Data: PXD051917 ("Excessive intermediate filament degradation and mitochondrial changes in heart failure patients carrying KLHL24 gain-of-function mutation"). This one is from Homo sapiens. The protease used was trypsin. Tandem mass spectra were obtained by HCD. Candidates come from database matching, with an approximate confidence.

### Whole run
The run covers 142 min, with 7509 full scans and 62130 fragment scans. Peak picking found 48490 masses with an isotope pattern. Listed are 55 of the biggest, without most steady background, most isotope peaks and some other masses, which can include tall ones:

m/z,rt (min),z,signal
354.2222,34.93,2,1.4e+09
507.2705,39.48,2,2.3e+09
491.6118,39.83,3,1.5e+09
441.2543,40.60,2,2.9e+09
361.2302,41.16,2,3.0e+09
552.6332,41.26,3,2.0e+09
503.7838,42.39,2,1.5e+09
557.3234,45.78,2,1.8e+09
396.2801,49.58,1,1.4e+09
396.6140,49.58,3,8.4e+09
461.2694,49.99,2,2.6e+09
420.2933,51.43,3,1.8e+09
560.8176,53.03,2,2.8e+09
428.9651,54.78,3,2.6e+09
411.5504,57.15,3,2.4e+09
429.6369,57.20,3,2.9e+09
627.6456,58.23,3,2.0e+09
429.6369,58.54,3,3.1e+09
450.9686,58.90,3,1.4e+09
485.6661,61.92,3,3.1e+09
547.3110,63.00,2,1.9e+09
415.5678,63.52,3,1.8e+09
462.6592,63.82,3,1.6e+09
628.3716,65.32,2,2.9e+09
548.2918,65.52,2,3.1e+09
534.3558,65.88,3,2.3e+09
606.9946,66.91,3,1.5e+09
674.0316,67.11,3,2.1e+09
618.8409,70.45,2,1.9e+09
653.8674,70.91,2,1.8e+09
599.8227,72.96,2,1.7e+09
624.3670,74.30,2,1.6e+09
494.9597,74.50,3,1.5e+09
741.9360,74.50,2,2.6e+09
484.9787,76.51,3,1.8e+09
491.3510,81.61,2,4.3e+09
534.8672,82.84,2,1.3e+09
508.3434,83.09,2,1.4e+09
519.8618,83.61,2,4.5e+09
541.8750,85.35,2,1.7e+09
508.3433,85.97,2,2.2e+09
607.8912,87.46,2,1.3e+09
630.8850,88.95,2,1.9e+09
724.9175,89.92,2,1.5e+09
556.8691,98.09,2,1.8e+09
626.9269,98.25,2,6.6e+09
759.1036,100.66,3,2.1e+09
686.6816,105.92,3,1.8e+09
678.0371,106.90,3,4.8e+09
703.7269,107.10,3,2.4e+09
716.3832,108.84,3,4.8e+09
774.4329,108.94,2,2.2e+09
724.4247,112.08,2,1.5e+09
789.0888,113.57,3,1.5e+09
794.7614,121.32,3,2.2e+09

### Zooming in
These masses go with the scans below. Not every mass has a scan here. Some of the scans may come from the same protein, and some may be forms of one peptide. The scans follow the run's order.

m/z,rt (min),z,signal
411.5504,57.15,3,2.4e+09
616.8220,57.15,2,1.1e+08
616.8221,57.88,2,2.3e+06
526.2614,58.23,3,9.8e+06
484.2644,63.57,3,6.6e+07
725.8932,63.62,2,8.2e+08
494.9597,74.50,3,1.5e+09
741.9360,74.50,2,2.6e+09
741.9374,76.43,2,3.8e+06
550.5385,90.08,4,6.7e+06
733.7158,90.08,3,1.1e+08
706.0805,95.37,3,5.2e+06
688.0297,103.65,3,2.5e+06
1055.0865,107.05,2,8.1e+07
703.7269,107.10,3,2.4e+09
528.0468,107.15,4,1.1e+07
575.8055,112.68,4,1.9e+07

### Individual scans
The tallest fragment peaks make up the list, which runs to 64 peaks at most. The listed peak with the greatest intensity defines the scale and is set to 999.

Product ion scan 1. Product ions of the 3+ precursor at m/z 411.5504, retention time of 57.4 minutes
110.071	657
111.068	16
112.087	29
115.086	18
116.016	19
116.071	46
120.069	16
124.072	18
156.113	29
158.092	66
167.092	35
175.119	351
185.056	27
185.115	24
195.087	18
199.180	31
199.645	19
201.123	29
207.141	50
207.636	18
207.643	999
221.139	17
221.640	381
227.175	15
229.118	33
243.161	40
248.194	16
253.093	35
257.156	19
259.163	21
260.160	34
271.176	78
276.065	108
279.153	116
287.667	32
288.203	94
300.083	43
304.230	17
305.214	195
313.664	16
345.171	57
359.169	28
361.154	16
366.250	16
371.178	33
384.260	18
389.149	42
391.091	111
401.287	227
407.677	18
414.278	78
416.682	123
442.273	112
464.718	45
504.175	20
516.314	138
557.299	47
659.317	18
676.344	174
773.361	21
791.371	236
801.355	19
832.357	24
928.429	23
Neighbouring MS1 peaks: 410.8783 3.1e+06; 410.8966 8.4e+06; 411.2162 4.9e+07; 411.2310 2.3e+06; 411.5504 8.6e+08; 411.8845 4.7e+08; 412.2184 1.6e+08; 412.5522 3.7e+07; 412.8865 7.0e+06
Labelled peaks: 175.119 = y1, 288.203 = y2, 401.287 = y3, 516.314 = y4, 676.344 = y5, 791.371 = y6, 442.273 = b1, 221.640 = b1 2+, 557.299 = b2, 279.153 = b2 2+, 359.169 = b3 2+, 832.357 = b4, 416.682 = b4 2+, 158.092 = y1-NH3, 271.176 = y2-NH3, 384.260 = y3-NH3, 659.317 = y5-NH3, 773.361 = y6-H2O, 407.677 = b4-H2O 2+, 414.278 = a1, 199.180 = internal-LL-CO, 201.123 = internal-DL-CO, 227.175 = internal-LL, 229.118 = internal-DL, 276.065 = internal-DC[+57.0215], 389.149 = internal-C[+57.0215]DL, 391.091 = internal-DC[+57.0215]D, 504.175 = internal-DC[+57.0215]DL, 110.071 = immonium H, 112.087 = immonium R-NH3, 305.214 = intact tag
Putative peptide: [+304.2071]-HDC[+57.0215]DLLR
Certainty: confident

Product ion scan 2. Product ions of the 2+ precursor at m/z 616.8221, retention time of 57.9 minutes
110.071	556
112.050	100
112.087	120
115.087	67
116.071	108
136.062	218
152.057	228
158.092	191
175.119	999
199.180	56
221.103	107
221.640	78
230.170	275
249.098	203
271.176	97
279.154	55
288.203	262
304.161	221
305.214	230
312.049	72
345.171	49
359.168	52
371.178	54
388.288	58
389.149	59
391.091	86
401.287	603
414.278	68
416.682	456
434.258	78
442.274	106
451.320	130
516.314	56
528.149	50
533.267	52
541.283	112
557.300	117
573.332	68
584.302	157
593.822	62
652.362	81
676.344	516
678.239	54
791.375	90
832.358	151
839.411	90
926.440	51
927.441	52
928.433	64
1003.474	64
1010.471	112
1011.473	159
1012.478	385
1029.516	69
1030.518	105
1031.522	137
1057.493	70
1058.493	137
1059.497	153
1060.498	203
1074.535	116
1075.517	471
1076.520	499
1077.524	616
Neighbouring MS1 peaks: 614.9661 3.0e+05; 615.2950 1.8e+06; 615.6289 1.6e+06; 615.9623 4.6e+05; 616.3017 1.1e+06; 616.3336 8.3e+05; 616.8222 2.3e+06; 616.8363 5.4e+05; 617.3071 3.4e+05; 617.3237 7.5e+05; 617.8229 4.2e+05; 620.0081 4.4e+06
Same neutral mass as scan 1, at another charge. Shared peaks include that scan's b4, b4 2+, y1, y2, y3, y4, y5 and y6.
Labelled peaks: 175.119 = y1, 288.203 = y2, 401.287 = y3, 516.314 = y4, 676.344 = y5, 791.375 = y6, 442.274 = b1, 557.300 = b2, 832.358 = b4, 416.682 = b4 2+, 158.092 = y1-NH3, 271.176 = y2-NH3, 414.278 = a1, 389.149 = internal-C[+57.0215]DL, 391.091 = internal-DC[+57.0215]D, 110.071 = immonium H, 112.087 = immonium R-NH3, 305.214 = intact tag
Putative peptide: [+304.2071]-HDC[+57.0215]DLLR
Certainty: confident

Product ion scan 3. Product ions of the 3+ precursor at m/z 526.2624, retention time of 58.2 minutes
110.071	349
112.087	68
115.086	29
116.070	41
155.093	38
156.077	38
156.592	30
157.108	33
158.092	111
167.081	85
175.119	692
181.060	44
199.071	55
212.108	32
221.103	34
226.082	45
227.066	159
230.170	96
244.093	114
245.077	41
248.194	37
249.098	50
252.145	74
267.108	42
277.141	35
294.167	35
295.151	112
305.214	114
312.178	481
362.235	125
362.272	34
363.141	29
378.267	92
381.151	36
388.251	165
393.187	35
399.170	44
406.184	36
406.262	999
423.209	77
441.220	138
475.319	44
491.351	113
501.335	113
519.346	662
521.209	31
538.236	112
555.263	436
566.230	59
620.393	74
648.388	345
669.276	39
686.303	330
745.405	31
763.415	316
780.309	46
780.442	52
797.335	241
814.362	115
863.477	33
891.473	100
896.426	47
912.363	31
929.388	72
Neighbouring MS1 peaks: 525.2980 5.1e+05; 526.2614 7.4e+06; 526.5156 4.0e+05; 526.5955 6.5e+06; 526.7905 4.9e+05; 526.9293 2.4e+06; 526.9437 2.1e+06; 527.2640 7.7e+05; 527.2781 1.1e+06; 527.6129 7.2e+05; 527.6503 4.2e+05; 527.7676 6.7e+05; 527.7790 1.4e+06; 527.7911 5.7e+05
Labelled peaks: 175.119 = y1, 312.178 = y2, 156.592 = y2 2+, 441.220 = y3, 555.263 = y4, 686.303 = y5, 814.362 = y6, 929.388 = y7, 406.262 = b1, 519.346 = b2, 648.388 = b3, 763.415 = b4, 891.473 = b5, 157.108 = y1-H2O, 158.092 = y1-NH3, 294.167 = y2-H2O, 295.151 = y2-NH3, 423.209 = y3-H2O, 212.108 = y3-H2O 2+, 538.236 = y4-NH3, 669.276 = y5-NH3, 797.335 = y6-NH3, 399.170 = y6-NH3 2+, 912.363 = y7-NH3, 521.209 = y8-NH3 2+, 501.335 = b2-H2O, 745.405 = b4-H2O, 378.267 = a1, 491.351 = a2, 620.393 = a3, 863.477 = a5, 227.066 = internal-ED-H2O, 244.093 = internal-DQ, 245.077 = internal-ED, 249.098 = internal-EH-H2O, 267.108 = internal-EH, 363.141 = internal-NEH-H2O, 381.151 = internal-NEH, 110.071 = immonium H, 112.087 = immonium R-NH3, 305.214 = intact tag
Putative peptide: [+304.2071]-TLEDQMNEHR
Certainty: confident

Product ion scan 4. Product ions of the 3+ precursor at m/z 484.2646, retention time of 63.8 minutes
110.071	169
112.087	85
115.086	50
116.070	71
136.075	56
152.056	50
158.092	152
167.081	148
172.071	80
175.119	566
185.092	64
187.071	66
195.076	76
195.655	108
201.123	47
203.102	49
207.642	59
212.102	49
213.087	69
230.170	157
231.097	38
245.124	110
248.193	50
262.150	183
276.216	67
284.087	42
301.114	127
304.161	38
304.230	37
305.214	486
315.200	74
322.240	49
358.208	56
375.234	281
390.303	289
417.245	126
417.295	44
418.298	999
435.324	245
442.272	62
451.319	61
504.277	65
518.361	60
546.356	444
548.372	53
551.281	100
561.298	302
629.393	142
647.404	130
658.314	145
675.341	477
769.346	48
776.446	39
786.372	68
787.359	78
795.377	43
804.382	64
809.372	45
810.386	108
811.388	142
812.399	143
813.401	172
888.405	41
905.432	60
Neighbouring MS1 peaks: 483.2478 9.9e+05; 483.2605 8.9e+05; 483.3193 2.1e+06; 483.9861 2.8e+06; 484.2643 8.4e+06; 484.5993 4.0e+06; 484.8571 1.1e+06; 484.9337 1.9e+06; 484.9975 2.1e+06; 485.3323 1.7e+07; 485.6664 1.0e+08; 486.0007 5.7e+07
Labelled peaks: 175.119 = y1, 262.150 = y2, 375.234 = y3, 504.277 = y4, 561.298 = y5, 675.341 = y6, 804.382 = y7, 905.432 = y8, 418.298 = b1, 546.356 = b2, 647.404 = b3, 776.446 = b4, 158.092 = y1-NH3, 245.124 = y2-NH3, 358.208 = y3-NH3, 658.314 = y6-NH3, 786.372 = y7-H2O, 787.359 = y7-NH3, 888.405 = y8-NH3, 629.393 = b3-H2O, 390.303 = a1, 518.361 = a2, 172.071 = internal-NG, 187.071 = internal-GE, 201.123 = internal-LS, 203.102 = internal-TE-CO, 213.087 = internal-TE-H2O, 231.097 = internal-TE, 301.114 = internal-ENG, 112.087 = immonium R-NH3, 305.214 = intact tag
Putative peptide: [+304.2071]-LQTENGELSR
Certainty: confident

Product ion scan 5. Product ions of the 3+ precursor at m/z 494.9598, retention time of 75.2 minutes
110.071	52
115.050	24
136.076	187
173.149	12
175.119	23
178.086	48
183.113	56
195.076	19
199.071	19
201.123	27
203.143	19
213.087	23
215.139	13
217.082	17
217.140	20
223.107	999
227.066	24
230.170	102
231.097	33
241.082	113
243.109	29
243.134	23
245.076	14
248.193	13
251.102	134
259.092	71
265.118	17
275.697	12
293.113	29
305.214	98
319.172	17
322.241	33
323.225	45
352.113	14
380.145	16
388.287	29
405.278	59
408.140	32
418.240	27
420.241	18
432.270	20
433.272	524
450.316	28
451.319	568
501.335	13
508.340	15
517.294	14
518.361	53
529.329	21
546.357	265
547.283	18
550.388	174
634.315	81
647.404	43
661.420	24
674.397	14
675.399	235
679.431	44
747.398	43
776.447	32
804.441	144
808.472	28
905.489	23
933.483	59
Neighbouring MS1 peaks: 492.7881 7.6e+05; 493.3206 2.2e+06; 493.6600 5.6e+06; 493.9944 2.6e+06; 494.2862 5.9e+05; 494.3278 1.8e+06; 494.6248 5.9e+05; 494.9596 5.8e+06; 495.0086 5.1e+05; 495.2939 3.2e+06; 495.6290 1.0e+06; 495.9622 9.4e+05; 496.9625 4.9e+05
Labelled peaks: 451.319 = y1, 550.388 = y2, 275.697 = y2 2+, 679.431 = y3, 808.472 = y4, 433.272 = b1, 546.357 = b2, 675.399 = b3, 804.441 = b4, 933.483 = b5, 661.420 = y3-H2O, 517.294 = y6-NH3 2+, 529.329 = b2-NH3, 405.278 = a1, 518.361 = a2, 647.404 = a3, 776.447 = a4, 905.489 = a5, 215.139 = internal-LE-CO, 231.097 = internal-EE-CO, 241.082 = internal-EE-H2O, 243.134 = internal-LE, 259.092 = internal-EE, 305.214 = intact tag
Putative peptide: [+304.2071]-QLEEEVK[+304.2071]
Certainty: confident

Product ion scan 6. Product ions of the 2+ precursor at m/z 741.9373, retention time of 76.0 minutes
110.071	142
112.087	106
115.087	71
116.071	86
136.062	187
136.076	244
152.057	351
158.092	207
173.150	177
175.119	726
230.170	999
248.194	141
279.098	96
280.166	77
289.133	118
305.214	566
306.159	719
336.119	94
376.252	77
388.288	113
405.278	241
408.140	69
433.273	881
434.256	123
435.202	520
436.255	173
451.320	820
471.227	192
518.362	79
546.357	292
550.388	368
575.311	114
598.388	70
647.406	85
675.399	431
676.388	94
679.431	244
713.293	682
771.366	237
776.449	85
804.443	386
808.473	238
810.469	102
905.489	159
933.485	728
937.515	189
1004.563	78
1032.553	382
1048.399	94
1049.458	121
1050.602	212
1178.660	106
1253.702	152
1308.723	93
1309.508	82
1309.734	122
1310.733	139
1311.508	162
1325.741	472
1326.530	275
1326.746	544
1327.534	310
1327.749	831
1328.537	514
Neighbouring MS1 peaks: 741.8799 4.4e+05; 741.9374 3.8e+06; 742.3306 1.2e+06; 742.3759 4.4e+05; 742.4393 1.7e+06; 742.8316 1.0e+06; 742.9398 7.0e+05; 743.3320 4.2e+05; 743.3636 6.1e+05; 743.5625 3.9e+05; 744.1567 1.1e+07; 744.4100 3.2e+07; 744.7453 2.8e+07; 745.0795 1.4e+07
Same neutral mass as scan 5, at another charge. The peaks in common include scan 5's b2, b3, b4, b5, y1, y2, y3 and y4.
Labelled peaks: 451.320 = y1, 550.388 = y2, 679.431 = y3, 808.473 = y4, 937.515 = y5, 1050.602 = y6, 433.273 = b1, 546.357 = b2, 675.399 = b3, 804.443 = b4, 933.485 = b5, 1032.553 = b6, 405.278 = a1, 518.362 = a2, 647.406 = a3, 776.449 = a4, 905.489 = a5, 1004.563 = a6, 305.214 = intact tag
Putative peptide: [+304.2071]-QLEEEVK[+304.2071]
Certainty: confident

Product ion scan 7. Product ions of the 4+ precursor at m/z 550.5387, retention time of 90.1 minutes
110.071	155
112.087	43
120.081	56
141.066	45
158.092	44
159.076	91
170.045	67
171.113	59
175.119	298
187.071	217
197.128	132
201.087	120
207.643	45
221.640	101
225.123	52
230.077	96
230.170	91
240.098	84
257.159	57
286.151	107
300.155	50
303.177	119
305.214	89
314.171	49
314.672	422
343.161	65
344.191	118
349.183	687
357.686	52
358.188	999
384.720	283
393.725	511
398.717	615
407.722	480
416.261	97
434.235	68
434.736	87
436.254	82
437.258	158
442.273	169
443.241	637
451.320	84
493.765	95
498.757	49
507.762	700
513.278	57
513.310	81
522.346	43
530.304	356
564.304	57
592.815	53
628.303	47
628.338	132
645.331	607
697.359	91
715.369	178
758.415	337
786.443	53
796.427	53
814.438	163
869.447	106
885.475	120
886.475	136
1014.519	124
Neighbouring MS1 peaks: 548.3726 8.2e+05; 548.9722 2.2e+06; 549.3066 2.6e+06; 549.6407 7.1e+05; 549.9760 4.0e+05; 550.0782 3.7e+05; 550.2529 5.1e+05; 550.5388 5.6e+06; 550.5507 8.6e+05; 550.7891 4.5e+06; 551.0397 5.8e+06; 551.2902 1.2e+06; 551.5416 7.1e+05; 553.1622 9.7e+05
Labelled peaks: 175.119 = y1, 303.177 = y2, 416.261 = y3, 530.304 = y4, 645.331 = y5, 758.415 = y6, 886.475 = y7, 442.273 = b1, 221.640 = b1 2+, 513.310 = b2, 257.159 = b2 2+, 628.338 = b3, 314.672 = b3 2+, 715.369 = b4, 358.188 = b4 2+, 814.438 = b5, 407.722 = b5 2+, 885.475 = b6, 443.241 = b6 2+, 1014.519 = b7, 507.762 = b7 2+, 564.304 = b8 2+, 592.815 = b9 2+, 158.092 = y1-NH3, 286.151 = y2-NH3, 513.278 = y4-NH3, 628.303 = y5-NH3, 869.447 = y7-NH3, 434.736 = y7-H2O 2+, 697.359 = b4-H2O, 349.183 = b4-H2O 2+, 796.427 = b5-H2O, 398.717 = b5-H2O 2+, 434.235 = b6-H2O 2+, 498.757 = b7-H2O 2+, 786.443 = a5, 159.076 = internal-AD-CO, 171.113 = internal-VA, 187.071 = internal-AD, 201.087 = internal-AE, 230.077 = internal-DN, 300.155 = internal-VAE, 314.171 = internal-AEL, 343.161 = internal-IDN, 110.071 = immonium H, 112.087 = immonium R-NH3, 305.214 = intact tag
Putative peptide: [+304.2071]-HADSVAELGEQIDNLQR
Certainty: confident

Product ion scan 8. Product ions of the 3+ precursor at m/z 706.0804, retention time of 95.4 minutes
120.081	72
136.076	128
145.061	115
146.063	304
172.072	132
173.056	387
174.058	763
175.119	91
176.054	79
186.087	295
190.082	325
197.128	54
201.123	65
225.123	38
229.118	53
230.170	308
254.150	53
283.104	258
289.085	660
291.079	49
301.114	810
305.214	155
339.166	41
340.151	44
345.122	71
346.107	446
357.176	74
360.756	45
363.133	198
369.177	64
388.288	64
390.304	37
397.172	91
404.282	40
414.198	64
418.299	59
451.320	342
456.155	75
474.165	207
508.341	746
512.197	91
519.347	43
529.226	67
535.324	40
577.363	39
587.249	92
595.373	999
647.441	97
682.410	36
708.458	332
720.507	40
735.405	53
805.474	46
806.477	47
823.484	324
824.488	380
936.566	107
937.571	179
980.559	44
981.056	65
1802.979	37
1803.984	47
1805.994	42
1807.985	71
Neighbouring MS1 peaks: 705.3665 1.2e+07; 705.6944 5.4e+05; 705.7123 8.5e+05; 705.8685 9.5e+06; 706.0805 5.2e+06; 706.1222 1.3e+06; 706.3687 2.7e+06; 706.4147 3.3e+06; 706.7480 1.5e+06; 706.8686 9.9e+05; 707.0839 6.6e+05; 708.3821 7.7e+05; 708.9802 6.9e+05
Labelled peaks: 175.119 = y1, 720.507 = y3, 360.756 = y3 2+, 418.299 = b1, 519.347 = b2, 682.410 = b3, 390.304 = a1, 136.076 = immonium Y, 305.214 = intact tag
Putative peptide: [+304.2071]-LTYTQQLEDLK[+304.2071]R
Certainty: fairly confident

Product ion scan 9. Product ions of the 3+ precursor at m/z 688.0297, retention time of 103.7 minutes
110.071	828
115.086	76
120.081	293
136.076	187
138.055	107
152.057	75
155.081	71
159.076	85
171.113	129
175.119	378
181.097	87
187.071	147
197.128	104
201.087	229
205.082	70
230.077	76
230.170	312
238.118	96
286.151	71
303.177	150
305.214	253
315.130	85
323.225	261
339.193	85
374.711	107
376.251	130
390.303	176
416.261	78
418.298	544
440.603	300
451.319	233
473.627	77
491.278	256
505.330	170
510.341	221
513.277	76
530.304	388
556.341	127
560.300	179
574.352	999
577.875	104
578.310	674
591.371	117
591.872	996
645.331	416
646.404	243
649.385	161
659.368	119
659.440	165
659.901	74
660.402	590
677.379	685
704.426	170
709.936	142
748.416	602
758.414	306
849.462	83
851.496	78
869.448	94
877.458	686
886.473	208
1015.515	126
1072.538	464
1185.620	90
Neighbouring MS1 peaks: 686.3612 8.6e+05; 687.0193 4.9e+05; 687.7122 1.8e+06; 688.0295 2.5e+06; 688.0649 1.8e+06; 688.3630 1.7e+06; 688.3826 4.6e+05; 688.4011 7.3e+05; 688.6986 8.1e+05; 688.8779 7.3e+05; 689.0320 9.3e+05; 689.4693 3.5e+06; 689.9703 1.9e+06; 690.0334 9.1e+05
Relative to scan 7, the neutral mass is about 137.06 Da lighter. Shared peaks include that scan's y1, y2, y3, y4, y5, y6 and y7. Shifted by that mass: that scan's b2 to 376.251 (b1 here), b3 to 491.278 (b2 here), b4 to 578.310 (b3 here), b5 to 677.379 (b4 here), b6 to 748.416 (b5 here).
Labelled peaks: 175.119 = y1, 303.177 = y2, 416.261 = y3, 530.304 = y4, 645.331 = y5, 758.414 = y6, 886.473 = y7, 1015.515 = y8, 1072.538 = y9, 1185.620 = y10, 376.251 = b1, 491.278 = b2, 578.310 = b3, 677.379 = b4, 748.416 = b5, 877.458 = b6, 286.151 = y2-NH3, 513.277 = y4-NH3, 869.448 = y7-NH3, 560.300 = b3-H2O, 659.368 = b4-H2O, 649.385 = a4, 849.462 = a6, 315.130 = internal-GEQ, 305.214 = intact tag
Putative peptide: [+304.2071]-ADSVAELGEQIDNLQR
Certainty: confident

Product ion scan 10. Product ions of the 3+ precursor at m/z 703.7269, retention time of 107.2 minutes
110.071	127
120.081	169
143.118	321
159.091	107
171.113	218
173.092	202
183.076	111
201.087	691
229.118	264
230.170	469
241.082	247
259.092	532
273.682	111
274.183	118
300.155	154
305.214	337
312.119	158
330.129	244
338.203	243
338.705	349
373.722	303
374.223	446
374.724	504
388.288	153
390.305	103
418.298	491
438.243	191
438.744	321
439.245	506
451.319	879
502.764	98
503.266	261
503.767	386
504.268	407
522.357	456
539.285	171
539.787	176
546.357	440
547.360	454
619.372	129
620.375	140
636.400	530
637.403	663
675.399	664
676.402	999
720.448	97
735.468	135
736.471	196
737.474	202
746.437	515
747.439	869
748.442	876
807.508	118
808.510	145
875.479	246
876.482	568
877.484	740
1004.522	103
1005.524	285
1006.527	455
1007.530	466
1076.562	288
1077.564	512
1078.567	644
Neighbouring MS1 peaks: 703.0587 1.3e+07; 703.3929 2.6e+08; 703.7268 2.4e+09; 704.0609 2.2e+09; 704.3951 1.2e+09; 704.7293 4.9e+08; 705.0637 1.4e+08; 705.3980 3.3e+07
Labelled peaks: 451.319 = y1, 522.357 = y2, 636.400 = y3, 735.468 = y4, 418.298 = b1, 546.357 = b2, 675.399 = b3, 746.437 = b4, 875.479 = b5, 1004.522 = b6, 619.372 = y3-NH3, 390.305 = a1, 300.155 = internal-EAV, 312.119 = internal-EAE-H2O, 330.129 = internal-EAE, 305.214 = intact tag
Putative peptide: [+304.2071]-LQEAEEAVEAVNAK[+304.2071]
Certainty: confident

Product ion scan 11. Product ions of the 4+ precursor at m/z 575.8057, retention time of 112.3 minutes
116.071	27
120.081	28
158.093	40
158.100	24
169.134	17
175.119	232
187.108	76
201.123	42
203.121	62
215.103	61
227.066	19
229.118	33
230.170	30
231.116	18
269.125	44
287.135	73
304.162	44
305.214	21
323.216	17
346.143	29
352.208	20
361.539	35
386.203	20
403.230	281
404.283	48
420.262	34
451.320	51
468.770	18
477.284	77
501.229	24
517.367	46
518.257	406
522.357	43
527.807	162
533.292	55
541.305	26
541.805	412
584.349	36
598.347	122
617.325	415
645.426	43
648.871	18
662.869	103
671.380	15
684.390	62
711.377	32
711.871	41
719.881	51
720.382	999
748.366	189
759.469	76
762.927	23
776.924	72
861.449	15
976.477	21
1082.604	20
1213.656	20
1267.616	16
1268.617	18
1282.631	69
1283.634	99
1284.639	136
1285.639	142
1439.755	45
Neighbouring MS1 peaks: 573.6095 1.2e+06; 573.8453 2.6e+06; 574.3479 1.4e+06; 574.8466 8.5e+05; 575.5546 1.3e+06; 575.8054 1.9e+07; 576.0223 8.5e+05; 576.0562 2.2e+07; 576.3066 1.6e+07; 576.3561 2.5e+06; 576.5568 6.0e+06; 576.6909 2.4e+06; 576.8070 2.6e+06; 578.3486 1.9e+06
Labelled peaks: 175.119 = y1, 304.162 = y2, 403.230 = y3, 518.257 = y4, 617.325 = y5, 748.366 = y6, 861.449 = y7, 976.477 = y8, 420.262 = b4 2+, 477.284 = b5 2+, 1082.604 = b6, 541.805 = b6 2+, 361.539 = b6 3+, 598.347 = b7 2+, 662.869 = b8 2+, 1439.755 = b9, 720.382 = b9 2+, 776.924 = b10 2+, 158.093 = y1-NH3, 287.135 = y2-NH3, 386.203 = y3-NH3, 501.229 = y4-NH3, 468.770 = b5-NH3 2+, 533.292 = b6-NH3 2+, 711.377 = b9-H2O 2+, 711.871 = b9-NH3 2+, 187.108 = internal-VD-CO, 201.123 = internal-DL-CO, 203.121 = internal-MV-CO, 215.103 = internal-VD, 229.118 = internal-DL, 231.116 = internal-MV, 346.143 = internal-MVD, 305.214 = intact tag
Putative peptide: [+304.2071]-HRLQNEIEDLMVDVER
Certainty: confident

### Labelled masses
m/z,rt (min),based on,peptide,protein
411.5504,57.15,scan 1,[+304.2071]-HDC[+57.0215]DLLR,MYH7 (or a close relative)
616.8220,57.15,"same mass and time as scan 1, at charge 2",[+304.2071]-HDC[+57.0215]DLLR,MYH7 (or a close relative)
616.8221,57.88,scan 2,[+304.2071]-HDC[+57.0215]DLLR,MYH7 (or a close relative)
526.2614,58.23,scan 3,[+304.2071]-TLEDQMNEHR,MYH7
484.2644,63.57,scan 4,[+304.2071]-LQTENGELSR,MYH7
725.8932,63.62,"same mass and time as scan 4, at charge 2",[+304.2071]-LQTENGELSR,MYH7
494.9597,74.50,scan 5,[+304.2071]-QLEEEVK[+304.2071],MYH7 (or a close relative)
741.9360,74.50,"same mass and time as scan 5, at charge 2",[+304.2071]-QLEEEVK[+304.2071],MYH7 (or a close relative)
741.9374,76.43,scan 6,[+304.2071]-QLEEEVK[+304.2071],MYH7 (or a close relative)
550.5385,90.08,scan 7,[+304.2071]-HADSVAELGEQIDNLQR,MYH7 (or a close relative)
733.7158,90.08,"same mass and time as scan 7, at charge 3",[+304.2071]-HADSVAELGEQIDNLQR,MYH7 (or a close relative)
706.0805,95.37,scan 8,[+304.2071]-LTYTQQLEDLK[+304.2071]R,MYH7
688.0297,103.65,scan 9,[+304.2071]-ADSVAELGEQIDNLQR,MYH7 (or a close relative)
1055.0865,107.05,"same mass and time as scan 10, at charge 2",[+304.2071]-LQEAEEAVEAVNAK[+304.2071],MYH7
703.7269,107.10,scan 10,[+304.2071]-LQEAEEAVEAVNAK[+304.2071],MYH7
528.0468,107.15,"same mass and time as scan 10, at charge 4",[+304.2071]-LQEAEEAVEAVNAK[+304.2071],MYH7
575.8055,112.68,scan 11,[+304.2071]-HRLQNEIEDLMVDVER,MYH7 (or a close relative)

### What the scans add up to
- Scans 1, 2, 3, 4, 5, 6, 7, 8, 9, 10 and 11: 9 peptides of Myosin-7 (MYH7, P12883). These scans cover residues 1196-1212, 1251-1260, 1280-1289, 1306-1324, 1338-1344, 1397-1410 and 1419-1434 of its 1935 residues. 5 of the peptides could also come from a close relative.